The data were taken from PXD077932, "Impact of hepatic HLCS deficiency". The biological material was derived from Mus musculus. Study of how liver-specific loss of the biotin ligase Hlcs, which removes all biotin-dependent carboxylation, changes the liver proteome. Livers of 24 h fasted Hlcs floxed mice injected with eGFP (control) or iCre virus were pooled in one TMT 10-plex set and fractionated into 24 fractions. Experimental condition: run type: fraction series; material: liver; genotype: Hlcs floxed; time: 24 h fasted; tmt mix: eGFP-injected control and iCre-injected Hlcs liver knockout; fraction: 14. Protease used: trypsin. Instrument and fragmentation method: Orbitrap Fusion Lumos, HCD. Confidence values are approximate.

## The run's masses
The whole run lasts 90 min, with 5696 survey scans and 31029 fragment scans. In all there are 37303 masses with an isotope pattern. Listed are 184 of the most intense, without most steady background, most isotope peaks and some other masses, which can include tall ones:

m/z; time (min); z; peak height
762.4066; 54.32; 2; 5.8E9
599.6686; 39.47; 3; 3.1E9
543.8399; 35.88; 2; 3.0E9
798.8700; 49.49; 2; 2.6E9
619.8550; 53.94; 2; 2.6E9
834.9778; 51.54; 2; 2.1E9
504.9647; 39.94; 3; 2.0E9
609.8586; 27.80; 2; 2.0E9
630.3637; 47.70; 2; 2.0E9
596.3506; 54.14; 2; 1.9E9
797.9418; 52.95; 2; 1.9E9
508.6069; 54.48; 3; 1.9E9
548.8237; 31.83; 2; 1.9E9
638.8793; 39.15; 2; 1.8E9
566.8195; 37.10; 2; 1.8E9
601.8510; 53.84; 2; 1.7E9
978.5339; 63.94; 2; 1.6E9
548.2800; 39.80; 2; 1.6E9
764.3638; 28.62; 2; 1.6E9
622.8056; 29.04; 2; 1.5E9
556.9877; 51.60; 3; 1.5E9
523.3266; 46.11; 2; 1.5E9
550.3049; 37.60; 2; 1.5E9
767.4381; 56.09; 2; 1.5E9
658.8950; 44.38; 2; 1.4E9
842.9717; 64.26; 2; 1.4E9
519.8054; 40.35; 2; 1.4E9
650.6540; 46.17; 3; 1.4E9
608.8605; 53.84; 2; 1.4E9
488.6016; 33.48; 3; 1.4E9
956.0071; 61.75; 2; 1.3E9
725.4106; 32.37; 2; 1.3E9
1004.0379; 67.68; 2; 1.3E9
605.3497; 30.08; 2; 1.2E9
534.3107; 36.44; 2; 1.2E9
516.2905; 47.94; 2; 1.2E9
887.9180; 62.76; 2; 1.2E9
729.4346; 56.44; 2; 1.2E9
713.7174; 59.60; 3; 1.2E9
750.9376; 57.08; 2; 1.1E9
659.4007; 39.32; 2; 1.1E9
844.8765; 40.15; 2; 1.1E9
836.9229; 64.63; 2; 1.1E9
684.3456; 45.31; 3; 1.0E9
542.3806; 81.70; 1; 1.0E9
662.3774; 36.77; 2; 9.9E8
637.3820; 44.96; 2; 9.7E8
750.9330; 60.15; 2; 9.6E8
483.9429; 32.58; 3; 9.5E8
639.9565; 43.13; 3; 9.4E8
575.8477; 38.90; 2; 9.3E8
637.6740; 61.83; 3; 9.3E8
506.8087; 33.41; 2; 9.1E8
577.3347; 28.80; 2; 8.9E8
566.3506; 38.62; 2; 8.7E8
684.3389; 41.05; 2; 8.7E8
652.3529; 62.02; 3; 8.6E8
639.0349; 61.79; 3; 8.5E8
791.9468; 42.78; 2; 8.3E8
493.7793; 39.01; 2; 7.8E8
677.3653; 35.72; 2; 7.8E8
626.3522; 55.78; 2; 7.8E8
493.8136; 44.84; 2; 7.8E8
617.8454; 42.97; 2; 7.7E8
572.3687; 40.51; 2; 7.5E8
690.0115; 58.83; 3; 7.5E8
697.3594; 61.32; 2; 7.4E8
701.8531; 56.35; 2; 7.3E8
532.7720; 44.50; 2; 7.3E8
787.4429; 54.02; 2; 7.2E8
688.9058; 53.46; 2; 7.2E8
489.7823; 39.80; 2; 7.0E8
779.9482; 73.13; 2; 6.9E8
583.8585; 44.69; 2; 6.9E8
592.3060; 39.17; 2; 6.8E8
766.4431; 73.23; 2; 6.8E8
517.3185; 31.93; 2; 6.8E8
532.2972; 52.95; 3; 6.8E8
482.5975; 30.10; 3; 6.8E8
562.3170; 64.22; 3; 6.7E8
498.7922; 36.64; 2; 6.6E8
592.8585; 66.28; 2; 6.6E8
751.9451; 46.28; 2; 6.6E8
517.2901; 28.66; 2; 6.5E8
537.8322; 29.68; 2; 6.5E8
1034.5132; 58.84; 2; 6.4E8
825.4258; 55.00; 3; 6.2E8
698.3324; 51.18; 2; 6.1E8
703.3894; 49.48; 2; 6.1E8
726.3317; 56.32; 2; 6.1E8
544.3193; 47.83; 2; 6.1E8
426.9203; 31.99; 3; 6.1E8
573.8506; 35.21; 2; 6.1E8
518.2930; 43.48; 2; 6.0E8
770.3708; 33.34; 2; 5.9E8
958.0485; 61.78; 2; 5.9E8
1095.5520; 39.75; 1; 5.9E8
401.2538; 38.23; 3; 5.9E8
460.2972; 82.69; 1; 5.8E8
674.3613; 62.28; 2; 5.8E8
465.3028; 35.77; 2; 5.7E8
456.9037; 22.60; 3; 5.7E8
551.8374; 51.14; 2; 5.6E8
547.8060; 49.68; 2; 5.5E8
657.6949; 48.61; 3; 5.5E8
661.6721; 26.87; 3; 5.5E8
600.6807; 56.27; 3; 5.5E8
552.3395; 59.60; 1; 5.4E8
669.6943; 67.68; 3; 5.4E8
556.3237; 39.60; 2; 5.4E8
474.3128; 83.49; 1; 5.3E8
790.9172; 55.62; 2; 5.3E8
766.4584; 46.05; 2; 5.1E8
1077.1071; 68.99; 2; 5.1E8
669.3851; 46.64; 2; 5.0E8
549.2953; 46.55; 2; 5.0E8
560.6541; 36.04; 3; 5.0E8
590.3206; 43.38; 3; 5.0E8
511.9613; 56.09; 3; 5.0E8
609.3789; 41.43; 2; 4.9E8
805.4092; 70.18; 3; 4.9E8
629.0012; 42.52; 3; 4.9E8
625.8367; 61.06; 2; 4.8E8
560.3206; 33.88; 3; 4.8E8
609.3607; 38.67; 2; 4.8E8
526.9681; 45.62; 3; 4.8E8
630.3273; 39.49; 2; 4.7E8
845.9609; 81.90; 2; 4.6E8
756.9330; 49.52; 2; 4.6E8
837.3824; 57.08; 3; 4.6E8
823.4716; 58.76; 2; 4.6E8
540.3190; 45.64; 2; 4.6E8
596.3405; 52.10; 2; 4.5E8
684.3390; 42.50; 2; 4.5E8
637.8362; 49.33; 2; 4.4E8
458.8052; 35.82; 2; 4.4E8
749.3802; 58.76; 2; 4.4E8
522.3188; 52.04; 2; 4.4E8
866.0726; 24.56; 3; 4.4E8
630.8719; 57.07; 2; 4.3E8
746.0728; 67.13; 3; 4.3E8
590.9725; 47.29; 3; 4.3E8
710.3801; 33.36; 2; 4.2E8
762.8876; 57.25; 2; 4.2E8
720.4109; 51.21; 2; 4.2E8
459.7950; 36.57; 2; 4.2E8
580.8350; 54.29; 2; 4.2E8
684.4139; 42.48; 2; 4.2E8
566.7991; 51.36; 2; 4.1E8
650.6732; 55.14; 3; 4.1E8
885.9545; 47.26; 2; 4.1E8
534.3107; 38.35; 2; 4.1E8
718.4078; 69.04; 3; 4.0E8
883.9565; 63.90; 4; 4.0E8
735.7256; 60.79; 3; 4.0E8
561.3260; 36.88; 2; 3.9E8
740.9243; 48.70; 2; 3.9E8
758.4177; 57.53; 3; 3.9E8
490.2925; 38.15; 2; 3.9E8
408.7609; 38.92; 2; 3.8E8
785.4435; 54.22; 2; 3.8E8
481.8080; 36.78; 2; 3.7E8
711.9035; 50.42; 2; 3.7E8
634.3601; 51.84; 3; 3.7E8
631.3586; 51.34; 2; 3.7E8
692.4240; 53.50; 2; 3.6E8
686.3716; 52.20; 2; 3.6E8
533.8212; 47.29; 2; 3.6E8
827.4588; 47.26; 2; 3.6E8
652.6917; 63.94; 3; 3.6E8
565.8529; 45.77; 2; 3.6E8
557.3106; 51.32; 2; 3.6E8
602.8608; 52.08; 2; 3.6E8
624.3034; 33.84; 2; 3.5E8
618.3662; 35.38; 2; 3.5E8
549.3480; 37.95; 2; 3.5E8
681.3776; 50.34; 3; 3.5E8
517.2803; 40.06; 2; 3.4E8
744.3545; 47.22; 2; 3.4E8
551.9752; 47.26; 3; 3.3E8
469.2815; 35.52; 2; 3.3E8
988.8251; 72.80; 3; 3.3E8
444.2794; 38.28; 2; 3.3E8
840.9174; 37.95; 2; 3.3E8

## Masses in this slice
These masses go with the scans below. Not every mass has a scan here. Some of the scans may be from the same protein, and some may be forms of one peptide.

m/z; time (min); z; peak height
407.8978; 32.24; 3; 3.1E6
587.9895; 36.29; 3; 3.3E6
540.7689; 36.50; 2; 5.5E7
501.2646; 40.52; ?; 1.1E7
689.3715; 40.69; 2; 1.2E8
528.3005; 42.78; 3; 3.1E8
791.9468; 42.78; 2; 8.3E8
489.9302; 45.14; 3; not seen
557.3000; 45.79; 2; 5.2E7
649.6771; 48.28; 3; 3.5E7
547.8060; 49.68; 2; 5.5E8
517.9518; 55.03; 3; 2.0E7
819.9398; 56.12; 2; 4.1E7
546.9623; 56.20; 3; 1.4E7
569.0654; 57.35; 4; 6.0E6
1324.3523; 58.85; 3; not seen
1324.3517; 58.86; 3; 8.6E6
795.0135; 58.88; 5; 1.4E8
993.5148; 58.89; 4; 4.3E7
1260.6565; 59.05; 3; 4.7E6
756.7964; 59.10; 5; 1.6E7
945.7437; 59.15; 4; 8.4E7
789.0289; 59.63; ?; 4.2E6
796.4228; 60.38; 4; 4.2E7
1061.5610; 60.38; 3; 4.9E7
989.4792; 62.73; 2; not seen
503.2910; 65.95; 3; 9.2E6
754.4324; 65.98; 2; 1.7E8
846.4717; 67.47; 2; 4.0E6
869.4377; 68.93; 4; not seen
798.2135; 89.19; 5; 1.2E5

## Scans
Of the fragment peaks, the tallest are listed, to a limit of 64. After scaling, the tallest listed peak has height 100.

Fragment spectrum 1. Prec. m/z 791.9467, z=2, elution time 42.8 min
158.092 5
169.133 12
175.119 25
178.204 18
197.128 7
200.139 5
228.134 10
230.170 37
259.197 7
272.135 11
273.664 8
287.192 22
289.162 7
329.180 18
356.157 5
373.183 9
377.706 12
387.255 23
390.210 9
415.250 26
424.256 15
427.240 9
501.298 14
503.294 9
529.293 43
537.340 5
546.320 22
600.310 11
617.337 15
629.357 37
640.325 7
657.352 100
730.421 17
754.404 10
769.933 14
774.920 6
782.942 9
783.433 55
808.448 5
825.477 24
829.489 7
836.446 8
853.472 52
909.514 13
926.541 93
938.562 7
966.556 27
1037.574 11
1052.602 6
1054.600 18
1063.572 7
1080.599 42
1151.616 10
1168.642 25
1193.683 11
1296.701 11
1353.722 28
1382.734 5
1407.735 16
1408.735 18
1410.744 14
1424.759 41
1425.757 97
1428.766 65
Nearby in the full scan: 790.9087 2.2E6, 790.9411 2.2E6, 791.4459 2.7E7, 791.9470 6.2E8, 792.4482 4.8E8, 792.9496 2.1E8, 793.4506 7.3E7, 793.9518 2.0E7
Peak labels: 175.119 y1, 289.162 y2, 390.210 y3, 503.294 y4, 617.337 y5, 730.421 y6, 829.489 y7, 926.541 y8, 1054.600 y9, 1168.642 y10, 1296.701 y11, 287.192 b1, 415.250 b2, 529.293 b3, 657.352 b4, 754.404 b5, 853.472 b6, 966.556 b7, 1080.599 b8, 1193.683 b9, 158.092 y1-NH3, 272.135 y2-NH3, 373.183 y3-NH3, 600.310 y5-NH3, 909.514 y8-NH3, 1037.574 y9-NH3, 1151.616 y10-NH3, 640.325 b4-NH3, 836.446 b6-NH3, 1063.572 b8-NH3, 259.197 a1, 387.255 a2, 501.298 a3, 629.357 a4, 825.477 a6, 938.562 a7, 1052.602 a8, 782.942 p-H2O^2+, 783.433 p-NH3^2+, 169.133 int. PV-CO, 197.128 int. PV, 200.139 int. LN-CO, 228.134 int. LN, 329.180 int. NIT, 424.256 int. PVLN, 537.340 int. PVLNI, 230.170 tag ion
Best match: (+229.16)-GQNQPVLNITNR (0.99)
From: Carbamoyl-phosphate synthase [ammonia], mitochondrial (Cps1, Q8C196)

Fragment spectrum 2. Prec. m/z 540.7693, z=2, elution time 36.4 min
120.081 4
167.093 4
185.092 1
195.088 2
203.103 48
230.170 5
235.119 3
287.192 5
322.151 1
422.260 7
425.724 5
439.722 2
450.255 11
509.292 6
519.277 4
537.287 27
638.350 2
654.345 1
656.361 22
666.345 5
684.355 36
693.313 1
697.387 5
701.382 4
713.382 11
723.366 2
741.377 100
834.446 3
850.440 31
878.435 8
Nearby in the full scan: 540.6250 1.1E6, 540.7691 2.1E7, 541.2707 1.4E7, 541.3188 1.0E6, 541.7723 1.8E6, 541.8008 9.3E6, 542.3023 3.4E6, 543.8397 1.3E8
Peak labels: 203.103 y2, 287.192 b1, 450.255 b2, 537.287 b3, 684.355 b4, 741.377 b5, 878.435 b6, 439.722 b6^2+, 185.092 y2-H2O, 322.151 y3-H2O, 519.277 b3-H2O, 666.345 b4-H2O, 723.366 b5-H2O, 422.260 a2, 509.292 a3, 656.361 a4, 713.382 a5, 850.440 a6, 167.093 int. GH-CO, 195.088 int. GH, 235.119 int. HP, 120.081 immonium F, 230.170 tag ion
Best match: (+229.16)-GYSFGHPS (0.99)
From: Carbamoyl-phosphate synthase [ammonia], mitochondrial (Cps1, Q8C196)

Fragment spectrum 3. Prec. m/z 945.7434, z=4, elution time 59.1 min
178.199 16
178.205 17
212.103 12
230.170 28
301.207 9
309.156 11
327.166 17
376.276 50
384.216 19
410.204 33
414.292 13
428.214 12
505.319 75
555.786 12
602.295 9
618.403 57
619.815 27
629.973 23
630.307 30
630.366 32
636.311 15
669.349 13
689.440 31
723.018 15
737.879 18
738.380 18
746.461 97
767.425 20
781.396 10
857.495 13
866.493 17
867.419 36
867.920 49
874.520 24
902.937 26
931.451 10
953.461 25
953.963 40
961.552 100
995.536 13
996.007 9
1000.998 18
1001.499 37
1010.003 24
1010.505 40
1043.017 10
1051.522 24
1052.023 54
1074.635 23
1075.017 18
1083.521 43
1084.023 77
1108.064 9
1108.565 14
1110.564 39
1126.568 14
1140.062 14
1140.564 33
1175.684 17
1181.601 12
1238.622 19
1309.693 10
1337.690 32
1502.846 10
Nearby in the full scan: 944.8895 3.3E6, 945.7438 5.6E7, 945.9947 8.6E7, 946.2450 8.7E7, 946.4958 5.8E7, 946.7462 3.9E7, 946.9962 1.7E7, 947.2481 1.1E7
Peak labels: 376.276 y1, 505.319 y2, 618.403 y3, 689.440 y4, 746.461 y5, 874.520 y6, 961.552 y7, 1074.635 y8, 1175.684 y9, 301.207 b1, 414.292 b2, 630.366 b4, 767.425 b5, 384.216 b5^2+, 866.493 b6, 995.536 b7, 1110.564 b8, 555.786 b8^2+, 1181.601 b9, 1238.622 b10, 619.815 b10^2+, 1337.690 b11, 669.349 b11^2+, 737.879 b12^2+, 781.396 b13^2+, 867.419 b15^2+, 902.937 b16^2+, 602.295 b16^3+, 953.461 b17^2+, 1010.003 b18^2+, 1083.521 b19^2+, 1140.062 b20^2+, 857.495 y6-NH3, 1000.998 b18-H2O^2+, 1309.693 a11, 309.156 int. PTQ-H2O, 327.166 int. PTQ, 428.214 int. PTQT, 230.170 tag ion, 738.380 b12^2+ isotope, 867.920 b15^2+ isotope, 953.963 b17^2+ isotope, 1001.499 b18-H2O^2+ isotope, 1010.505 b18^2+ isotope, 1084.023 b19^2+ isotope, 1140.564 b20^2+ isotope
Best match: (+229.16)-AISEHVEDAGVHSGDATLM(+15.99)LPTQTISQGAIEK(+229.16) (0.99)
From: Carbamoyl-phosphate synthase [ammonia], mitochondrial (Cps1, Q8C196)

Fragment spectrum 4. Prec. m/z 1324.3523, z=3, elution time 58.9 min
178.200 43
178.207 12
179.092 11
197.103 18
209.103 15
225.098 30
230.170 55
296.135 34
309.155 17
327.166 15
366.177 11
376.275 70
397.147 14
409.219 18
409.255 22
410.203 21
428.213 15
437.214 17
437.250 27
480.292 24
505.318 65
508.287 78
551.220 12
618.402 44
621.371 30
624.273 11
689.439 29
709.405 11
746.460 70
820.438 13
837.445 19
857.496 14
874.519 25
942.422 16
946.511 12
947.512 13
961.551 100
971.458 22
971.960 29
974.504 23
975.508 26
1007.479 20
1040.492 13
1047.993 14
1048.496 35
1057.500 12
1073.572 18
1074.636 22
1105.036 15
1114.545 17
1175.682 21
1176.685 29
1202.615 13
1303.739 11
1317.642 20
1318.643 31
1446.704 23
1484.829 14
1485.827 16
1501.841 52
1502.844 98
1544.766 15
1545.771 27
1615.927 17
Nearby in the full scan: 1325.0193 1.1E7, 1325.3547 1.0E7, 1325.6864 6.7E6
Relative to scan 3, the neutral mass is about 191.09 Da heavier. Recurring here: that scan's y2, y3, y4, y5, y6, y7, y8 and y9.
Peak labels: 376.275 y1, 505.318 y2, 618.402 y3, 689.439 y4, 746.460 y5, 874.519 y6, 961.551 y7, 1074.636 y8, 1175.682 y9, 1303.739 y10, 1501.841 y12, 437.250 b4, 508.287 b5, 621.371 b6, 837.445 b8, 974.504 b9, 1073.572 b10, 1202.615 b11, 1317.642 b12, 1544.766 b15, 857.496 y6-NH3, 1047.993 b21-H2O^2+, 409.255 a4, 480.292 a5, 946.511 a9, 197.103 int. SH-CO, 209.103 int. HA, 225.098 int. SH, 296.135 int. SHA, 309.155 int. PTQ-H2O, 327.166 int. PTQ, 366.177 int. EHV, 397.147 int. HSGD, 409.219 int. ISHA, 428.213 int. PTQT, 230.170 tag ion, 947.512 a9 isotope, 975.508 b9 isotope, 1048.496 b21-H2O^2+ isotope, 1176.685 y9 isotope, 1318.643 b12 isotope, 1545.771 b15 isotope
Best match: VISHAISEHVEDAGVHSGDATLMLPTQTISQGAIEK(+229.16) (0.99)
From: Carbamoyl-phosphate synthase [ammonia], mitochondrial (Cps1, Q8C196)

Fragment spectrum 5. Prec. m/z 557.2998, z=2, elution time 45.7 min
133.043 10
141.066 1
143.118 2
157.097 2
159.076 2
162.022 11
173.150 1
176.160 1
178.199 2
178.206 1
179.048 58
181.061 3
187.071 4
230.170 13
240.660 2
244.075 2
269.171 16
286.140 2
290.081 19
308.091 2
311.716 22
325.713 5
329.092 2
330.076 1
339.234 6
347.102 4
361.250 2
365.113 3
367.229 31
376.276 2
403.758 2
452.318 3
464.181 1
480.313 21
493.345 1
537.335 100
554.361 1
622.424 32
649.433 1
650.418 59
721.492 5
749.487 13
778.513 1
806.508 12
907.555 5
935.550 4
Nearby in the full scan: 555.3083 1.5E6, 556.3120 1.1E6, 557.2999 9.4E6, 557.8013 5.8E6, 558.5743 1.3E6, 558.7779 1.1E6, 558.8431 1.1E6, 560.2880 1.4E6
Peak labels: 179.048 y1, 308.091 y2, 365.113 y3, 464.181 y4, 367.229 b1, 480.313 b2, 537.335 b3, 650.418 b4, 325.713 b4^2+, 749.487 b5, 806.508 b6, 403.758 b6^2+, 935.550 b7, 290.081 y2-H2O, 347.102 y3-H2O, 339.234 a1, 452.318 a2, 622.424 a4, 721.492 a5, 778.513 a6, 907.555 a7, 157.097 int. VG, 159.076 int. GE-CO, 187.071 int. GE, 286.140 int. VGE, 133.043 immonium C(cam), 230.170 tag ion
Best match: (+229.16)-HLGIVGEC(+57.02) (0.99)
From: Carbamoyl-phosphate synthase [ammonia], mitochondrial (Cps1, Q8C196) (or a close relative)

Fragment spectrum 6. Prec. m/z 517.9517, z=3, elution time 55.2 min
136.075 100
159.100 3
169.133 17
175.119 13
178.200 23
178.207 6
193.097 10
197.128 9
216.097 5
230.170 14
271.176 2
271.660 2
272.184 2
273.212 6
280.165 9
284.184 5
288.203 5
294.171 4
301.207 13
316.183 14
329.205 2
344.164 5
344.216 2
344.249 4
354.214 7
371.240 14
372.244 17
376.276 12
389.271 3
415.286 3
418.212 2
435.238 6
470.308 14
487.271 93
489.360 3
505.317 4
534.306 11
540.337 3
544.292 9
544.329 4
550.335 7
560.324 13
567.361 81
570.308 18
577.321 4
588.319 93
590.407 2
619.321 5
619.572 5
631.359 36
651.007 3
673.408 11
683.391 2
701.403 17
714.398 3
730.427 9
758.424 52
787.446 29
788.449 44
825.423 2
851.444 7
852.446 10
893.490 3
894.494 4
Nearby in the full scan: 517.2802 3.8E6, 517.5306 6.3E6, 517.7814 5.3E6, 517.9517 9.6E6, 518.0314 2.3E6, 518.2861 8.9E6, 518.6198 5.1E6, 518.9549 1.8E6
Peak labels: 175.119 y1, 288.203 y2, 435.238 y3, 534.306 y4, 631.359 y5, 316.183 y5^2+, 851.444 y7, 301.207 b1, 372.244 b2, 487.271 b3, 588.319 b4, 701.403 b5, 758.424 b6, 271.176 y2-NH3, 371.240 y3-CH4SO, 418.212 y3-NH3, 470.308 y4-CH4SO, 567.361 y5-CH4SO, 284.184 y5-CH4SO^2+, 787.446 y7-CH4SO, 570.308 b4-H2O, 683.391 b5-H2O, 273.212 a1, 344.249 a2, 560.324 a4, 673.408 a5, 730.427 a6, 169.133 int. PV-CO, 197.128 int. PV, 344.164 int. PVM(+15.99), 136.075 immonium Y, 230.170 tag ion
Best match: (+229.16)-AADTIGYPVM(+15.99)IR (0.99)
From: Carbamoyl-phosphate synthase [ammonia], mitochondrial (Cps1, Q8C196)

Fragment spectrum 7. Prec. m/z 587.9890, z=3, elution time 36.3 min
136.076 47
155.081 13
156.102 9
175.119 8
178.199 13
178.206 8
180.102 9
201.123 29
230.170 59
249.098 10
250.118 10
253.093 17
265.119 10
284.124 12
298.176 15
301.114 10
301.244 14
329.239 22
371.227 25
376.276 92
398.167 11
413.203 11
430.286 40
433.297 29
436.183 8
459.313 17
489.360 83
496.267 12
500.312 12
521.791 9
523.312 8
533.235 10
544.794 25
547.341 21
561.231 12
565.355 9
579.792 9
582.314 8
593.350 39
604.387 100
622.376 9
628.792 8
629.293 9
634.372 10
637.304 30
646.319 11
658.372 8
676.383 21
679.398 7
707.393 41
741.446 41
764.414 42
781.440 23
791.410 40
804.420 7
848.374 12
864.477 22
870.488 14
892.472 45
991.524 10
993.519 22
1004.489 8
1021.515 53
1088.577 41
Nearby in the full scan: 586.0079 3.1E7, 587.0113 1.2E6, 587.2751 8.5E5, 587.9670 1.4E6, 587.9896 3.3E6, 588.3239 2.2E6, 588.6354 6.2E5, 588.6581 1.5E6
Peak labels: 376.276 y1, 489.360 y2, 604.387 y3, 741.446 y4, 371.227 y4^2+, 870.488 y5, 329.239 b1, 430.286 b2, 593.350 b3, 707.393 b4, 764.414 b5, 892.472 b6, 1021.515 b7, 579.792 b8^2+, 637.304 b9^2+, 1004.489 b7-NH3, 628.792 b9-NH3^2+, 301.244 a1, 565.355 a3, 679.398 a4, 864.477 a6, 993.519 a7, 582.314 p-NH3^3+, 253.093 int. HD, 265.119 int. TY, 436.183 int. TYNG, 136.076 immonium Y, 230.170 tag ion, 629.293 b9-NH3^2+ isotope
Best match: (+229.16)-VTYNGQEHDIK(+229.16) (0.99)
From: Carbamoyl-phosphate synthase [ammonia], mitochondrial (Cps1, Q8C196)

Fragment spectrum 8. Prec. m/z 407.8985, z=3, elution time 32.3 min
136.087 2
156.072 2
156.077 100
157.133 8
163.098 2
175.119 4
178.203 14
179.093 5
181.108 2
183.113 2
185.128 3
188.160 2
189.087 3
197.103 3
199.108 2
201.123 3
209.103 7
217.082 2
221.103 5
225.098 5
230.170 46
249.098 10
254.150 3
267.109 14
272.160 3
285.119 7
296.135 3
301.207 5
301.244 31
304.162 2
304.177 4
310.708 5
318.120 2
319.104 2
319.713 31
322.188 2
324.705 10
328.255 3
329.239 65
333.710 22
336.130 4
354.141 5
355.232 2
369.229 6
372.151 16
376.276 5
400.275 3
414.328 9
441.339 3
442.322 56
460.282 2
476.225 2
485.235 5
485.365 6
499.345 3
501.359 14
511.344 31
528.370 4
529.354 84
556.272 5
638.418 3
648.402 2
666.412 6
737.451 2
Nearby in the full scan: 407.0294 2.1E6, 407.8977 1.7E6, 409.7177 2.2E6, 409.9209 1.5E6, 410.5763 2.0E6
Peak labels: 156.077 y1, 285.119 y2, 372.151 y3, 485.235 y4, 556.272 y5, 329.239 b1, 442.322 b2, 529.354 b3, 666.412 b4, 333.710 b4^2+, 737.451 b5, 369.229 b5^2+, 267.109 y2-H2O, 354.141 y3-H2O, 511.344 b3-H2O, 648.402 b4-H2O, 324.705 b4-H2O^2+, 460.282 b7-H2O^2+, 301.244 a1, 414.328 a2, 501.359 a3, 638.418 a4, 157.133 int. AI-CO, 181.108 int. HA-CO, 183.113 int. IS-H2O, 185.128 int. AI, 189.087 int. SE-CO, 197.103 int. SH-CO, 201.123 int. IS, 209.103 int. HA, 217.082 int. SE, 225.098 int. SH, 254.150 int. AIS-H2O, 272.160 int. AIS, 296.135 int. SHA, 322.188 int. HAI, 230.170 tag ion
Best match: (+229.16)-VISHAISEH (0.99)
From: Carbamoyl-phosphate synthase [ammonia], mitochondrial (Cps1, Q8C196)

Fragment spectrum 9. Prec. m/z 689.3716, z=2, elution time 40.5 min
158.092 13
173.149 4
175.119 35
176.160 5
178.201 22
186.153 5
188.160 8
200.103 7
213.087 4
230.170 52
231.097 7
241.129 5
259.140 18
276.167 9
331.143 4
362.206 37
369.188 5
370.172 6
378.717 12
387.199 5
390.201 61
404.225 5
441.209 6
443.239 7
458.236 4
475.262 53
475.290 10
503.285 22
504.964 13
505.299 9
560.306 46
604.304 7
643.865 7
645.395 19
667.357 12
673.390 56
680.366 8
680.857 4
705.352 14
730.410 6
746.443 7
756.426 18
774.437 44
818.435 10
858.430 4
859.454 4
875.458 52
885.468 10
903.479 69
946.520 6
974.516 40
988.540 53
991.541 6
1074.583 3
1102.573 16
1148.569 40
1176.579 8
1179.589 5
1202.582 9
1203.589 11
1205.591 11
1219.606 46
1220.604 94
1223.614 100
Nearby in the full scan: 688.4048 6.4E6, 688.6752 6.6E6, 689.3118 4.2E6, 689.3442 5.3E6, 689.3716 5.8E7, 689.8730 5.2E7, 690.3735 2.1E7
Peak labels: 175.119 y1, 276.167 y2, 404.225 y3, 475.262 y4, 604.304 y5, 705.352 y6, 818.435 y7, 875.458 y8, 988.540 y9, 390.201 b1, 503.285 b2, 560.306 b3, 673.390 b4, 774.437 b5, 903.479 b6, 974.516 b7, 1102.573 b8, 158.092 y1-NH3, 259.140 y2-NH3, 387.199 y3-NH3, 458.236 y4-NH3, 858.430 y8-NH3, 756.426 b5-H2O, 885.468 b6-H2O, 362.206 a1, 475.290 a2, 645.395 a4, 746.443 a5, 946.520 a7, 1074.583 a8, 680.366 p-H2O^2+, 680.857 p-NH3^2+, 200.103 int. AQ, 213.087 int. TE-H2O, 231.097 int. TE, 230.170 tag ion
Best match: (+229.16)-C(+57.02)LGLTEAQTR (0.99)
From: Carbamoyl-phosphate synthase [ammonia], mitochondrial (Cps1, Q8C196)

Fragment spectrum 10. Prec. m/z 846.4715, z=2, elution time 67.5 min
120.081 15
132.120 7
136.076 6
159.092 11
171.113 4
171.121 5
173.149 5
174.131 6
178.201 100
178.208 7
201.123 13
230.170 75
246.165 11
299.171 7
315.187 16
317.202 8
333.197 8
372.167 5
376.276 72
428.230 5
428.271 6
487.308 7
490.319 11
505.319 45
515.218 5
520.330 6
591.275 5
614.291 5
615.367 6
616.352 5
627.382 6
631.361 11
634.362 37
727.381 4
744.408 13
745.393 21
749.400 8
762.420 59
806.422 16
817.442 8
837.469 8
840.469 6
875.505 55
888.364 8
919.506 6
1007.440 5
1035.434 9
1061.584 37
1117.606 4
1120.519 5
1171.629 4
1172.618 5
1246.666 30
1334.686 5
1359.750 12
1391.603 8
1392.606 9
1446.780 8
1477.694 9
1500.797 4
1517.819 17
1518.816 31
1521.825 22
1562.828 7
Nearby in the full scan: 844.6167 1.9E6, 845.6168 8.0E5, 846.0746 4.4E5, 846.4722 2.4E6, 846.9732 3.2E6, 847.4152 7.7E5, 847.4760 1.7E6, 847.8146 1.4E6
Peak labels: no ion series assigned
Best match: no peptide assigned

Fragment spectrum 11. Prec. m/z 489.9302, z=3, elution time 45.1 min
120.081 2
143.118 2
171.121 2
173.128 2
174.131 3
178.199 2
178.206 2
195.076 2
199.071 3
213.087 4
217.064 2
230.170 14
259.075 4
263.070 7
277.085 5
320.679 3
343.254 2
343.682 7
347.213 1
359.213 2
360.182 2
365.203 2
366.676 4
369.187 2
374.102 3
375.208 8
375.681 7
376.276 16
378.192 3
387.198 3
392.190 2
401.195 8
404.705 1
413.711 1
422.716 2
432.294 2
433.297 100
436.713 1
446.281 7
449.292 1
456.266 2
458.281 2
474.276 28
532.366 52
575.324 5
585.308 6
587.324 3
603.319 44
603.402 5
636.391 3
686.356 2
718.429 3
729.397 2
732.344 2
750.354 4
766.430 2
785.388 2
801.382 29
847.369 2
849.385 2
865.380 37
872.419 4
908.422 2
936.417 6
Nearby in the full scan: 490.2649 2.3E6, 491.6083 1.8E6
Peak labels: 376.276 y1, 433.297 y2, 532.366 y3, 603.402 y4, 718.429 y5, 359.213 b1, 458.281 b2, 587.324 b3, 750.354 b4, 865.380 b5, 936.417 b6, 732.344 b4-H2O, 847.369 b5-H2O, 908.422 a6, 230.170 tag ion
Best match: (+229.16)-EVEM(+31.99)DAVGK(+229.16) (0.90)
From: Carbamoyl-phosphate synthase [ammonia], mitochondrial (Cps1, Q8C196)

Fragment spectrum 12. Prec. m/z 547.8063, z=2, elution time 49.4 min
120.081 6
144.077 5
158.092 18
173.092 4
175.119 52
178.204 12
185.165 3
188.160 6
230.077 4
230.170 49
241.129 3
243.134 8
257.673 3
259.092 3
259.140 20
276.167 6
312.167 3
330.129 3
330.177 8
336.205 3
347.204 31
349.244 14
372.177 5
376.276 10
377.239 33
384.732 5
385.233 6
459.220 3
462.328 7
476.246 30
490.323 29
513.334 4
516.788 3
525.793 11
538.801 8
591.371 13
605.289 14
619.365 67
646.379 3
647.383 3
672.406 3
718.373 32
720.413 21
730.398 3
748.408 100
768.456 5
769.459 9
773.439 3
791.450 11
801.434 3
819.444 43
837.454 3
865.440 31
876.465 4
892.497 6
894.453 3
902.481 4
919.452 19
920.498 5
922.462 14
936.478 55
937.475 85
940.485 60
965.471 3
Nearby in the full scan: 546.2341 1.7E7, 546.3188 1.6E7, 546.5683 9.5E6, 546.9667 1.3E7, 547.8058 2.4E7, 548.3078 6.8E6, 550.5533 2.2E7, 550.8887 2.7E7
Peak labels: 175.119 y1, 276.167 y2, 347.204 y3, 476.246 y4, 605.289 y5, 718.373 y6, 377.239 b1, 490.323 b2, 619.365 b3, 748.408 b4, 819.444 b5, 920.498 b6, 158.092 y1-NH3, 259.140 y2-NH3, 330.177 y3-NH3, 459.220 y4-NH3, 730.398 b4-H2O, 801.434 b5-H2O, 902.481 b6-H2O, 349.244 a1, 462.328 a2, 591.371 a3, 720.413 a4, 791.450 a5, 892.497 a6, 538.801 p-H2O^2+, 173.092 int. AT, 243.134 int. LE, 259.092 int. EE, 330.129 int. EEA, 372.177 int. LEE, 120.081 immonium F, 230.170 tag ion
Best match: (+229.16)-FLEEATR (0.99)
From: Carbamoyl-phosphate synthase [ammonia], mitochondrial (Cps1, Q8C196)

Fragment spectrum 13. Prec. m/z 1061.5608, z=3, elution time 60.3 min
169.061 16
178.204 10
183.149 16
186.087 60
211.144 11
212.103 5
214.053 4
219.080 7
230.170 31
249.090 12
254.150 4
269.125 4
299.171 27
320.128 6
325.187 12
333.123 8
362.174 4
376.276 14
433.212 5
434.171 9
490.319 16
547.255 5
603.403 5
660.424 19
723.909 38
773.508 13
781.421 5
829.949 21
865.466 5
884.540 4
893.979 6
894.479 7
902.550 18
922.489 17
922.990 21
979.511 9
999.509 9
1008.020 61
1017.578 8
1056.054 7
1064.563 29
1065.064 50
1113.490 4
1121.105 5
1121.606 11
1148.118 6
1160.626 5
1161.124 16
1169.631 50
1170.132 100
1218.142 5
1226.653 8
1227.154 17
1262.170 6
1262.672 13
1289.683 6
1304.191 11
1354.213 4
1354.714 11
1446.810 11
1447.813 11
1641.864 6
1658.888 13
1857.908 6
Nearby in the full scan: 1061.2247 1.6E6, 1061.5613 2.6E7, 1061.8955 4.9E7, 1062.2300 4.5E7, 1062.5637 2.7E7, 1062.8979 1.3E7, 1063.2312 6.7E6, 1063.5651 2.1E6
Peak labels: 376.276 y1, 490.319 y2, 603.403 y3, 660.424 y4, 773.508 y5, 902.550 y6, 1017.578 y7, 1446.810 y11, 723.909 y11^2+, 781.421 y12^2+, 1658.888 y13, 829.949 y13^2+, 865.466 y14^2+, 893.979 y15^2+, 922.489 y16^2+, 979.511 y17^2+, 1008.020 y18^2+, 1064.563 y19^2+, 1121.105 y20^2+, 1169.631 y21^2+, 1226.653 y22^2+, 1262.170 y23^2+, 186.087 b2, 299.171 b3, 884.540 y6-H2O, 1641.864 y13-NH3, 999.509 y18-NH3^2+, 1056.054 y19-NH3^2+, 1160.626 y21-H2O^2+, 1161.124 y21-NH3^2+, 1218.142 y22-NH3^2+, 169.061 b2-NH3, 183.149 int. PI-CO, 211.144 int. PI, 212.103 int. NP, 219.080 int. M(+15.99)A, 249.090 int. TM(+15.99), 320.128 int. TM(+15.99)A, 325.187 int. NPI, 333.123 int. M(+15.99)AN, 362.174 int. LTM(+15.99), 433.212 int. LTM(+15.99)A, 434.171 int. TM(+15.99)AN, 230.170 tag ion, 894.479 y15^2+ isotope, 922.990 y16^2+ isotope, 1065.064 y19^2+ isotope, 1121.606 y20^2+ isotope, 1170.132 y21^2+ isotope, 1227.154 y22^2+ isotope, 1262.672 y23^2+ isotope, 1447.813 y11 isotope
Best match: GQILTM(+15.99)ANPIIGNGGAPDTTARDELGLNK(+229.16) (0.99)
From: Carbamoyl-phosphate synthase [ammonia], mitochondrial (Cps1, Q8C196)

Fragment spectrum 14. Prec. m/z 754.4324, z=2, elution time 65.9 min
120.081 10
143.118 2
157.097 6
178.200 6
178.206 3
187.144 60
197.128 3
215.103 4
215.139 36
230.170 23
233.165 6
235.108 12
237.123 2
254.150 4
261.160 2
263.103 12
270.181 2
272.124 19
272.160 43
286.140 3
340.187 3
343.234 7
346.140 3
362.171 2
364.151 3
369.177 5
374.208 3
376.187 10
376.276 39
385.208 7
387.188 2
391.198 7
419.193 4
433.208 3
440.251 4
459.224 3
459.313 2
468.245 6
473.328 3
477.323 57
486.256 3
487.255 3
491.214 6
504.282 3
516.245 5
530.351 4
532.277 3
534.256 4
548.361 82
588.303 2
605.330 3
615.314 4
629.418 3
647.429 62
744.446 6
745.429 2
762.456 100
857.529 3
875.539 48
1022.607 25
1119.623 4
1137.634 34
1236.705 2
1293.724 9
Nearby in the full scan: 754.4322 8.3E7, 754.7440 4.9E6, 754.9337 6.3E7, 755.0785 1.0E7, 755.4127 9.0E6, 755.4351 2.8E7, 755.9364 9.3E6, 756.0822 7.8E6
Peak labels: 376.276 y1, 477.323 y2, 548.361 y3, 647.429 y4, 762.456 y5, 875.539 y6, 1022.607 y7, 1137.634 y8, 1236.705 y9, 1293.724 y10, 215.139 b2, 272.160 b3, 486.256 b5, 459.313 y2-H2O, 530.351 y3-H2O, 629.418 y4-H2O, 744.446 y5-H2O, 857.529 y6-H2O, 1119.623 y8-H2O, 197.128 b2-H2O, 254.150 b3-H2O, 468.245 b5-H2O, 615.314 b6-H2O, 187.144 a2, 745.429 p-H2O^2+, 157.097 int. GV, 215.103 int. VD, 233.165 int. FI-CO, 235.108 int. DF-CO, 261.160 int. FI, 263.103 int. DF, 270.181 int. LGV, 272.124 int. GVD, 286.140 int. DVA, 362.171 int. VDF, 376.187 int. DFI, 385.208 int. LGVD, 387.188 int. DVAT, 419.193 int. GVDF, 491.214 int. DFID, 120.081 immonium F, 230.170 tag ion
Best match: TLGVDFIDVATK(+229.16) (0.99)
From: Carbamoyl-phosphate synthase [ammonia], mitochondrial (Cps1, Q8C196)

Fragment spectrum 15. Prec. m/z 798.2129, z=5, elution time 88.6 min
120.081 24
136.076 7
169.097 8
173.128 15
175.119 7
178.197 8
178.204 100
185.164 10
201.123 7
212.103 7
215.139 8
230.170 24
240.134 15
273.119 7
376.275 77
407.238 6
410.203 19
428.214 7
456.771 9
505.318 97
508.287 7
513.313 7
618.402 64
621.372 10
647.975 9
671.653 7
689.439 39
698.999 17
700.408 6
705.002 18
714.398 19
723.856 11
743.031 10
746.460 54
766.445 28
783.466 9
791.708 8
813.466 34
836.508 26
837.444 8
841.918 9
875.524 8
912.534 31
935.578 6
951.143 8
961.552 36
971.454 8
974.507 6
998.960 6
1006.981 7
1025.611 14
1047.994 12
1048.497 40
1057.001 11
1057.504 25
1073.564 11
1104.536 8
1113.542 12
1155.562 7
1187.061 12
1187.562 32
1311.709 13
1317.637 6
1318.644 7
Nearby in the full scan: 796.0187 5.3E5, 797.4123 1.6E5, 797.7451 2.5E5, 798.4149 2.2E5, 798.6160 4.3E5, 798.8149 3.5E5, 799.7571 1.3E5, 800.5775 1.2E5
Against scan 4, the neutral mass is about 15.99 Da heavier. Recurring here: scan 4's b10, b12, y1, y2, y3, y4, y5 and y7.
Peak labels: 376.275 y1, 505.318 y2, 618.402 y3, 689.439 y4, 746.460 y5, 961.552 y7, 508.287 b5, 621.372 b6, 837.444 b8, 974.507 b9, 1073.564 b10, 1317.637 b12, 1057.001 b21^2+, 705.002 b21^3+, 1113.542 b22^2+, 1187.061 b23^2+, 791.708 b23^3+, 1047.994 b21-H2O^2+, 1104.536 b22-H2O^2+, 185.164 a2, 173.128 int. IS-CO, 201.123 int. IS, 215.139 int. TL, 273.119 int. SQG, 428.214 int. PTQT, 230.170 tag ion, 1057.504 b21^2+ isotope, 1187.562 b23^2+ isotope, 1318.644 b12 isotope
Best match: VISHAISEHVEDAGVHSGDATLM(+15.99)LPTQTISQGAIEK(+229.16) (0.90)
From: Carbamoyl-phosphate synthase [ammonia], mitochondrial (Cps1, Q8C196)

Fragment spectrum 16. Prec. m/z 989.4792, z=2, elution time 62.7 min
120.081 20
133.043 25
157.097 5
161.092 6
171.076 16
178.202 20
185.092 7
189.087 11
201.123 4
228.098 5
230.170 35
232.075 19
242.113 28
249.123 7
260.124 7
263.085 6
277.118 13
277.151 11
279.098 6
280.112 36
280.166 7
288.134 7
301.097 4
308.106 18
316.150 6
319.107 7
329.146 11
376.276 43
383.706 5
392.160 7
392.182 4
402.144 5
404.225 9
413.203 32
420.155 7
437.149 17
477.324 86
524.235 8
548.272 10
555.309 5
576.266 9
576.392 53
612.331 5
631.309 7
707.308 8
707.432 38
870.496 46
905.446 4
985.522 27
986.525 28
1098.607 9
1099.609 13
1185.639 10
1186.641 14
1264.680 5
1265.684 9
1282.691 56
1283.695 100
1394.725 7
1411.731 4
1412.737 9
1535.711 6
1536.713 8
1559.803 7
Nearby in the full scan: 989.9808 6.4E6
Peak labels: 376.276 y1, 477.324 y2, 576.392 y3, 707.432 y4, 870.496 y5, 985.522 y6, 1098.607 y7, 1185.639 y8, 1282.691 y9, 1411.731 y10, 189.087 b2, 260.124 b3, 420.155 b4, 1264.680 y9-H2O, 171.076 b2-H2O, 242.113 b3-H2O, 402.144 b4-H2O, 161.092 a2, 392.160 a4, 157.097 int. PS-CO, 185.092 int. PS, 201.123 int. SL, 232.075 int. AC(+57.02), 249.123 int. FE-CO, 277.118 int. FE, 279.098 int. DY, 280.112 int. C(+57.02)F-CO, 301.097 int. SAC(+57.02)-H2O, 308.106 int. C(+57.02)F, 316.150 int. SLD, 319.107 int. SAC(+57.02), 392.182 int. LDY, 413.203 int. PSLD, 437.149 int. C(+57.02)FE, 576.266 int. PSLDY, 707.308 int. PSLDYM, 120.081 immonium F, 133.043 immonium C(cam), 230.170 tag ion, 986.525 y6 isotope, 1186.641 y8 isotope
Best match: TSAC(+57.02)FEPSLDYMVTK(+229.16) (0.99)
From: Carbamoyl-phosphate synthase [ammonia], mitochondrial (Cps1, Q8C196)

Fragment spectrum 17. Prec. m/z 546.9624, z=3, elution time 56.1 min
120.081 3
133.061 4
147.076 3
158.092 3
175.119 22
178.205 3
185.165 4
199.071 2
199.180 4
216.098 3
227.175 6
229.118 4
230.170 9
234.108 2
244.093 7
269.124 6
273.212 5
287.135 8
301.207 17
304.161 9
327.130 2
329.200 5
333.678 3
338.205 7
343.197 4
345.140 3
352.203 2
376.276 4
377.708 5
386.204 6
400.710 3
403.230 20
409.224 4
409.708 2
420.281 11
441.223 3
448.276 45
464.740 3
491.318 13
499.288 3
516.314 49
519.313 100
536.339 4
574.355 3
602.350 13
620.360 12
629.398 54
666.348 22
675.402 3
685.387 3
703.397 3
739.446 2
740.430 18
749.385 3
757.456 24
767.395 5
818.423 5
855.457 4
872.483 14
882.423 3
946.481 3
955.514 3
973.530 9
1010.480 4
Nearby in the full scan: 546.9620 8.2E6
Peak labels: 175.119 y1, 304.161 y2, 403.230 y3, 516.314 y4, 629.398 y5, 757.456 y6, 872.483 y7, 973.530 y8, 301.207 b1, 448.276 b2, 519.313 b3, 666.348 b4, 767.395 b5, 882.423 b6, 1010.480 b7, 158.092 y1-NH3, 287.135 y2-NH3, 386.204 y3-NH3, 499.288 y4-NH3, 739.446 y6-H2O, 740.430 y6-NH3, 855.457 y7-NH3, 955.514 y8-H2O, 602.350 b4-CH4SO, 703.397 b5-CH4SO, 749.385 b5-H2O, 818.423 b6-CH4SO, 946.481 b7-CH4SO, 273.212 a1, 420.281 a2, 491.318 a3, 199.180 int. IL-CO, 216.098 int. N(+0.98)Q-CO, 227.175 int. IL, 229.118 int. VE, 244.093 int. N(+0.98)Q, 327.130 int. TN(+0.98)Q-H2O, 345.140 int. TN(+0.98)Q, 120.081 immonium F, 230.170 tag ion
Best match: (+229.16)-AFAM(+15.99)TN(+0.98)QILVER (0.99)
From: Carbamoyl-phosphate synthase [ammonia], mitochondrial (Cps1, Q8C196)

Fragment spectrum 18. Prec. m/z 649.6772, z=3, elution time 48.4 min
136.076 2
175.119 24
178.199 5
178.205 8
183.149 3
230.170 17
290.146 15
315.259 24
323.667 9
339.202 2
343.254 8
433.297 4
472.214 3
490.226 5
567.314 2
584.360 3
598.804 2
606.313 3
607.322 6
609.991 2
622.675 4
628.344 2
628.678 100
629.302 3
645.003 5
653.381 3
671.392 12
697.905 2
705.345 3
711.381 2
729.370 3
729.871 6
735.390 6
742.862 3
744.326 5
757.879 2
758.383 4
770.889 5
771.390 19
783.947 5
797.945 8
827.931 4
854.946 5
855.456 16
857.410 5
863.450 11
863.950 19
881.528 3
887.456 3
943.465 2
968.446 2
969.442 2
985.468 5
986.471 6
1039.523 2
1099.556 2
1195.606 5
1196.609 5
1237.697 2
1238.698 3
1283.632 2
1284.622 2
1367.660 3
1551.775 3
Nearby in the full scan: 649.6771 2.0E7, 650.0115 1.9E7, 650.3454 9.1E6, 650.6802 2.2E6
Peak labels: 175.119 y1, 290.146 y2, 490.226 y4, 323.667 y5^2+, 729.370 y13^2+, 343.254 b1, 735.390 b5, 472.214 y4-H2O, 629.302 y5-NH3, 744.326 y6-NH3, 857.410 y7-NH3, 985.468 y8-NH3, 1195.606 y10-NH3, 584.360 b4-CH4SO, 671.392 b5-CH4SO, 881.528 b7-CH4SO, 1237.697 b10-CH4SO, 315.259 a1, 628.344 p-CH4SO^3+, 339.202 int. PLQ, 567.314 int. PLQID, 230.170 tag ion, 986.471 y8-NH3 isotope, 1196.609 y10-NH3 isotope, 1238.698 b10-CH4SO isotope
Best match: (+229.16)-IM(+15.99)GTSPLQIDRAEDR (0.99)
From: Carbamoyl-phosphate synthase [ammonia], mitochondrial (Cps1, Q8C196)

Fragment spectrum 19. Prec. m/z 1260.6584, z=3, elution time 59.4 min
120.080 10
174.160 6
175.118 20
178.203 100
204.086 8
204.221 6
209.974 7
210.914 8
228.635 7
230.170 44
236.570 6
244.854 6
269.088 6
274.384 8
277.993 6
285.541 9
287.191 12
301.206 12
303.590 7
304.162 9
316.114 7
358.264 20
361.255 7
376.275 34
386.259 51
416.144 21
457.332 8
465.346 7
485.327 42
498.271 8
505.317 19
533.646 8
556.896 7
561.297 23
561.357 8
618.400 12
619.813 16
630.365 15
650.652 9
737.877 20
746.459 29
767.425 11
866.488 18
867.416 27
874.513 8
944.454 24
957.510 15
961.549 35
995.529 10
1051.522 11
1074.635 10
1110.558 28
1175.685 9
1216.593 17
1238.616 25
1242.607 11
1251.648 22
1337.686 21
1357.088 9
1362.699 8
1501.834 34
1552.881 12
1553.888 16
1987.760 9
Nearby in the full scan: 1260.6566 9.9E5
The same neutral mass as scan 3, in a different charge state and at about the same time. Shared peaks include scan 3's y1, y2, y3, y5, y6, y7, y8 and y9.
Peak labels: 376.275 y1, 505.317 y2, 618.400 y3, 746.459 y5, 874.513 y6, 961.549 y7, 1074.635 y8, 1175.685 y9, 1501.834 y12, 301.206 b1, 630.365 b4, 767.425 b5, 866.488 b6, 995.529 b7, 498.271 b7^2+, 1110.558 b8, 1238.616 b10, 619.813 b10^2+, 1337.686 b11, 737.877 b12^2+, 867.416 b15^2+, 358.264 y1-H2O, 944.454 b17-H2O^2+, 316.114 int. EDA, 230.170 tag ion
Best match: (+229.16)-AISEHVEDAGVHSGDATLM(+15.99)LPTQTISQGAIEK(+229.16) (0.99)
From: Carbamoyl-phosphate synthase [ammonia], mitochondrial (Cps1, Q8C196)

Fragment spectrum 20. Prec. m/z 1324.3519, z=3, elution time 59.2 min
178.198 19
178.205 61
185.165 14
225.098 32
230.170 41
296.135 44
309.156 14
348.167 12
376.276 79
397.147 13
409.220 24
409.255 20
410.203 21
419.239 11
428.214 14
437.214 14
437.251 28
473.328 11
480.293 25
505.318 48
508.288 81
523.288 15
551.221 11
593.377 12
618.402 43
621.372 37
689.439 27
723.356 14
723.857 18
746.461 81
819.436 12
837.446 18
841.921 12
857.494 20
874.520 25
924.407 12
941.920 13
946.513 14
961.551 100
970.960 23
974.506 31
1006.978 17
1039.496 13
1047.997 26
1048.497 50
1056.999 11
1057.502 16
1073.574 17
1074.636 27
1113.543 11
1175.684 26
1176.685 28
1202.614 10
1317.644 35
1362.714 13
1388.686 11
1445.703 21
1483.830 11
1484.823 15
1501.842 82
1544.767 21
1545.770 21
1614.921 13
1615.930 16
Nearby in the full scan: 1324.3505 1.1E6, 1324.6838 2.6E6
Same precursor as scan 4 and at about the same time. Shared peaks include scan 4's y3, y4, y5, y6, y7, y8, y9 and y12.
Peak labels: 376.276 y1, 505.318 y2, 618.402 y3, 689.439 y4, 746.461 y5, 874.520 y6, 961.551 y7, 1074.636 y8, 1175.684 y9, 1501.842 y12, 1614.921 y13, 437.251 b4, 508.288 b5, 621.372 b6, 837.446 b8, 974.506 b9, 1073.574 b10, 1202.614 b11, 1317.644 b12, 1388.686 b13, 1445.703 b14, 723.356 b14^2+, 1544.767 b15, 970.960 b19^2+, 1056.999 b21^2+, 1113.543 b22^2+, 857.494 y6-NH3, 1483.830 y12-H2O, 1484.823 y12-NH3, 419.239 b4-H2O, 819.436 b8-H2O, 1047.997 b21-H2O^2+, 185.165 a2, 409.255 a4, 480.293 a5, 593.377 a6, 946.513 a9, 225.098 int. SH, 296.135 int. SHA, 397.147 int. HSGD, 409.220 int. ISHA, 428.214 int. PTQT, 230.170 tag ion, 723.857 b14^2+ isotope, 1048.497 b21-H2O^2+ isotope, 1057.502 b21^2+ isotope, 1176.685 y9 isotope, 1545.770 b15 isotope, 1615.930 y13 isotope
Best match: VISHAISEHVEDAGVHSGDATLMLPTQTISQGAIEK(+229.16) (0.99)
From: Carbamoyl-phosphate synthase [ammonia], mitochondrial (Cps1, Q8C196)

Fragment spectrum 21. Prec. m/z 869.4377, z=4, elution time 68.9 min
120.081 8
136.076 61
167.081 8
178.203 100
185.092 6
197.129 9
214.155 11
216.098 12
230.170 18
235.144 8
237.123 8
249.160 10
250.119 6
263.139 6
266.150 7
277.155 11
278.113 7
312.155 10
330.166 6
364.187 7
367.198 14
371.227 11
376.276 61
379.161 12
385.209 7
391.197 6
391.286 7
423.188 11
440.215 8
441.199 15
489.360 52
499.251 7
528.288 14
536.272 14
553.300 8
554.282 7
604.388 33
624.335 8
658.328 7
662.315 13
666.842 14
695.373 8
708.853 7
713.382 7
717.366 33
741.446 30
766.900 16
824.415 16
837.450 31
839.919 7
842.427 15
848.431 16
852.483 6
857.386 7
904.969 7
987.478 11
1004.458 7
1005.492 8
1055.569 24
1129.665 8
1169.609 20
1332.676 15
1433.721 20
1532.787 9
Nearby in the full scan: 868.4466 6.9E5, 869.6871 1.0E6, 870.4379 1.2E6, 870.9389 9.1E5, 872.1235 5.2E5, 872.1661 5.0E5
Compared with scan 7, this peptide measures about 1712.78 Da heavier. Recurring here: that scan's y1, y2, y3, y4 and y4^2+.
Peak labels: 376.276 y1, 489.360 y2, 604.388 y3, 741.446 y4, 371.227 y4^2+, 1055.569 y7, 528.288 y7^2+, 1169.609 y8, 1332.676 y9, 666.842 y9^2+, 1433.721 y10, 717.366 y10^2+, 1532.787 y11, 766.900 y11^2+, 848.431 y12^2+, 904.969 y13^2+, 713.382 b7, 842.427 b8, 1005.492 b9, 852.483 y5-H2O, 658.328 y9-NH3^2+, 708.853 y10-NH3^2+, 839.919 y12-NH3^2+, 440.215 b4-H2O, 441.199 b4-NH3, 553.300 b5-H2O, 554.282 b5-NH3, 624.335 b6-H2O, 695.373 b7-H2O, 824.415 b8-H2O, 987.478 b9-H2O, 214.155 a2, 167.081 int. PS-H2O, 185.092 int. PS, 216.098 int. TN, 235.144 int. YV-CO, 249.160 int. YL-CO, 250.119 int. NY-CO, 263.139 int. YV, 277.155 int. YL, 278.113 int. NY, 312.155 int. IDT-H2O, 330.166 int. IDT, 364.187 int. YVT, 379.161 int. TNY, 385.209 int. LAAE, 391.197 int. NYL, 499.251 int. PSVTN, 662.315 int. PSVTNY, 136.076 immonium Y, 230.170 tag ion
Best match: QIDTLAAEYPSVTNYLYVTYNGQEHDIK(+229.16) (0.99)
From: Carbamoyl-phosphate synthase [ammonia], mitochondrial (Cps1, Q8C196)

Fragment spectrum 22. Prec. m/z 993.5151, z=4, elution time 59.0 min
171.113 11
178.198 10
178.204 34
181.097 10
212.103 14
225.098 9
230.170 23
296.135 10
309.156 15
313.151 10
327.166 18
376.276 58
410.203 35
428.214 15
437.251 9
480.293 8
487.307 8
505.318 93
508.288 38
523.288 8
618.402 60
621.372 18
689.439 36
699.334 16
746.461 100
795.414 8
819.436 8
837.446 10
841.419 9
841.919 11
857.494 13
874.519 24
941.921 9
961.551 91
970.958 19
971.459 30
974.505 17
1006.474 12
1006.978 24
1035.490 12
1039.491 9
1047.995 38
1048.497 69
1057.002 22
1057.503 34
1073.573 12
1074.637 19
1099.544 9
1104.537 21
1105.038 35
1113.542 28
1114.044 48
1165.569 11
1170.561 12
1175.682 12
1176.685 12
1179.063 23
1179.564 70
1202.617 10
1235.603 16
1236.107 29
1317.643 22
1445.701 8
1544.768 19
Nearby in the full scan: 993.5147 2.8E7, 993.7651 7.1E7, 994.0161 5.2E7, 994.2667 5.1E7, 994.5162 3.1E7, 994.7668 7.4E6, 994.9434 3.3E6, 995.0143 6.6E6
The same neutral mass as scan 20, in a different charge state and at about the same time. Shared peaks include that scan's y2, y3, y4, y5, y6, y7, y8 and y9.
Peak labels: 376.276 y1, 505.318 y2, 618.402 y3, 689.439 y4, 746.461 y5, 874.519 y6, 961.551 y7, 1074.637 y8, 1175.682 y9, 437.251 b4, 508.288 b5, 621.372 b6, 837.446 b8, 974.505 b9, 1073.573 b10, 1202.617 b11, 1317.643 b12, 1445.701 b14, 1544.768 b15, 841.419 b16^2+, 970.958 b19^2+, 1006.474 b20^2+, 1057.002 b21^2+, 1113.542 b22^2+, 1179.063 b23^2+, 1235.603 b24^2+, 487.307 y2-H2O, 857.494 y6-NH3, 819.436 b8-H2O, 1047.995 b21-H2O^2+, 1104.537 b22-H2O^2+, 480.293 a5, 225.098 int. SH, 296.135 int. SHA, 309.156 int. PTQ-H2O, 327.166 int. PTQ, 428.214 int. PTQT, 230.170 tag ion, 841.919 b16^2+ isotope, 971.459 b19^2+ isotope, 1006.978 b20^2+ isotope, 1048.497 b21-H2O^2+ isotope, 1057.503 b21^2+ isotope, 1105.038 b22-H2O^2+ isotope, 1114.044 b22^2+ isotope, 1176.685 y9 isotope, 1236.107 b24^2+ isotope
Best match: VISHAISEHVEDAGVHSGDATLMLPTQTISQGAIEK(+229.16) (0.99)
From: Carbamoyl-phosphate synthase [ammonia], mitochondrial (Cps1, Q8C196)

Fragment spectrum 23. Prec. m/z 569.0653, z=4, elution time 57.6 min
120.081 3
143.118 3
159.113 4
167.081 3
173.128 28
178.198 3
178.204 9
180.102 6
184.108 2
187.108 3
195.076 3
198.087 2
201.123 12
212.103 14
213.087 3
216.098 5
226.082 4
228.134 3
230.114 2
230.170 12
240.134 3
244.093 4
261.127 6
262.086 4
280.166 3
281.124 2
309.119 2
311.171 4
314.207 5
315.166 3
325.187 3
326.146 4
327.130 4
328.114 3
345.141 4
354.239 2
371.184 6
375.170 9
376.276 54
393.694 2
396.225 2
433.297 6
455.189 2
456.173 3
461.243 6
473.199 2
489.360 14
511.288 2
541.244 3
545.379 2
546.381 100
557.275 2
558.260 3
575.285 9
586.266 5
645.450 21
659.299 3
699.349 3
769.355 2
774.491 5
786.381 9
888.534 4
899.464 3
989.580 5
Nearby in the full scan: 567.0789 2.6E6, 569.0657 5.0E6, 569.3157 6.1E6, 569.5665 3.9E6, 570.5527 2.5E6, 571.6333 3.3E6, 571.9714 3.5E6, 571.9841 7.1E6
Peak labels: 376.276 y1, 489.360 y2, 546.381 y3, 645.450 y4, 774.491 y5, 888.534 y6, 989.580 y7, 201.123 b2, 314.207 b3, 461.243 b4, 575.285 b5, 786.381 b7, 899.464 b8, 511.288 b5-CH4SO, 557.275 b5-H2O, 558.260 b5-NH3, 769.355 b7-NH3, 173.128 a2, 159.113 int. SV-CO, 184.108 int. NP-CO, 187.108 int. SV, 198.087 int. TN-H2O, 212.103 int. NP, 216.098 int. TN, 226.082 int. NE-H2O, 228.134 int. NI, 230.114 int. QT, 244.093 int. NE, 261.127 int. LM(+15.99), 262.086 int. M(+15.99)N, 315.166 int. SVQ, 325.187 int. PNI, 326.146 int. NPN, 327.130 int. TNE-H2O, 345.141 int. TNE, 375.170 int. LM(+15.99)N, 396.225 int. PNIA, 473.199 int. QTNE, 230.170 tag ion
Best match: TVLM(+15.99)NPNIASVQTNEVGLK(+229.16) (0.99)
From: Carbamoyl-phosphate synthase [ammonia], mitochondrial (Cps1, Q8C196)

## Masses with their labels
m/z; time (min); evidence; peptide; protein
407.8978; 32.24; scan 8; (+229.16)-VISHAISEH; Cps1
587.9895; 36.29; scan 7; (+229.16)-VTYNGQEHDIK(+229.16); Cps1
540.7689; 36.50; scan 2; (+229.16)-GYSFGHPS; Cps1
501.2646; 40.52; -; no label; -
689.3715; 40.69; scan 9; (+229.16)-C(+57.02)LGLTEAQTR; Cps1
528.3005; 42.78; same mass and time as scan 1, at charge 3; (+229.16)-GQNQPVLNITNR; Cps1
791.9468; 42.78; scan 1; (+229.16)-GQNQPVLNITNR; Cps1
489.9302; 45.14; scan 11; (+229.16)-EVEM(+31.99)DAVGK(+229.16); Cps1
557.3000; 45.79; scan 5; (+229.16)-HLGIVGEC(+57.02); Cps1 (or a close relative)
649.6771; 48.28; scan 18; (+229.16)-IM(+15.99)GTSPLQIDRAEDR; Cps1
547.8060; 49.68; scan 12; (+229.16)-FLEEATR; Cps1
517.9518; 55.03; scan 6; (+229.16)-AADTIGYPVM(+15.99)IR; Cps1
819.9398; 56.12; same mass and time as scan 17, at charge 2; (+229.16)-AFAM(+15.99)TN(+0.98)QILVER; Cps1
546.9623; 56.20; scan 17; (+229.16)-AFAM(+15.99)TN(+0.98)QILVER; Cps1
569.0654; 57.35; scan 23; TVLM(+15.99)NPNIASVQTNEVGLK(+229.16); Cps1
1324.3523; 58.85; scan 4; VISHAISEHVEDAGVHSGDATLMLPTQTISQGAIEK(+229.16); Cps1
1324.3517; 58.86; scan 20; VISHAISEHVEDAGVHSGDATLMLPTQTISQGAIEK(+229.16); Cps1
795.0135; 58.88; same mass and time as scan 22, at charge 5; VISHAISEHVEDAGVHSGDATLMLPTQTISQGAIEK(+229.16); Cps1
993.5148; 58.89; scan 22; VISHAISEHVEDAGVHSGDATLMLPTQTISQGAIEK(+229.16); Cps1
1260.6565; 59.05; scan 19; (+229.16)-AISEHVEDAGVHSGDATLM(+15.99)LPTQTISQGAIEK(+229.16); Cps1
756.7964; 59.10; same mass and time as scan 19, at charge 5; (+229.16)-AISEHVEDAGVHSGDATLM(+15.99)LPTQTISQGAIEK(+229.16); Cps1
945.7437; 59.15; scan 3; (+229.16)-AISEHVEDAGVHSGDATLM(+15.99)LPTQTISQGAIEK(+229.16); Cps1
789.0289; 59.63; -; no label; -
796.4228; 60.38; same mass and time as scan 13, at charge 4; GQILTM(+15.99)ANPIIGNGGAPDTTARDELGLNK(+229.16); Cps1
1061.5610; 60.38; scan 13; GQILTM(+15.99)ANPIIGNGGAPDTTARDELGLNK(+229.16); Cps1
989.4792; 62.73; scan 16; TSAC(+57.02)FEPSLDYMVTK(+229.16); Cps1
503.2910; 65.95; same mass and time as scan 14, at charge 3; TLGVDFIDVATK(+229.16); Cps1
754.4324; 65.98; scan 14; TLGVDFIDVATK(+229.16); Cps1
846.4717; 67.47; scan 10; no label; -
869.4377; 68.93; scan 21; QIDTLAAEYPSVTNYLYVTYNGQEHDIK(+229.16); Cps1
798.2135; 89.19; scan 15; VISHAISEHVEDAGVHSGDATLM(+15.99)LPTQTISQGAIEK(+229.16); Cps1

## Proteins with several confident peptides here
- Scans 1, 2, 3, 4, 5, 6, 7, 8, 9, 11, 12, 13, 14, 15, 16, 17, 18, 19, 20, 21, 22 and 23: 18 peptides of Carbamoyl-phosphate synthase [ammonia], mitochondrial (Cps1, Q8C196). These scans cover residues 58-65, 91-119, 317-328, 459-477, 576-587, 613-624, 690-697, 758-772, 920-929, 943-970, 1075-1089, 1151-1157, 1175-1183, 1187-1222 and 1270-1281 of its 1500 residues. 1 of the peptides could also come from a close relative.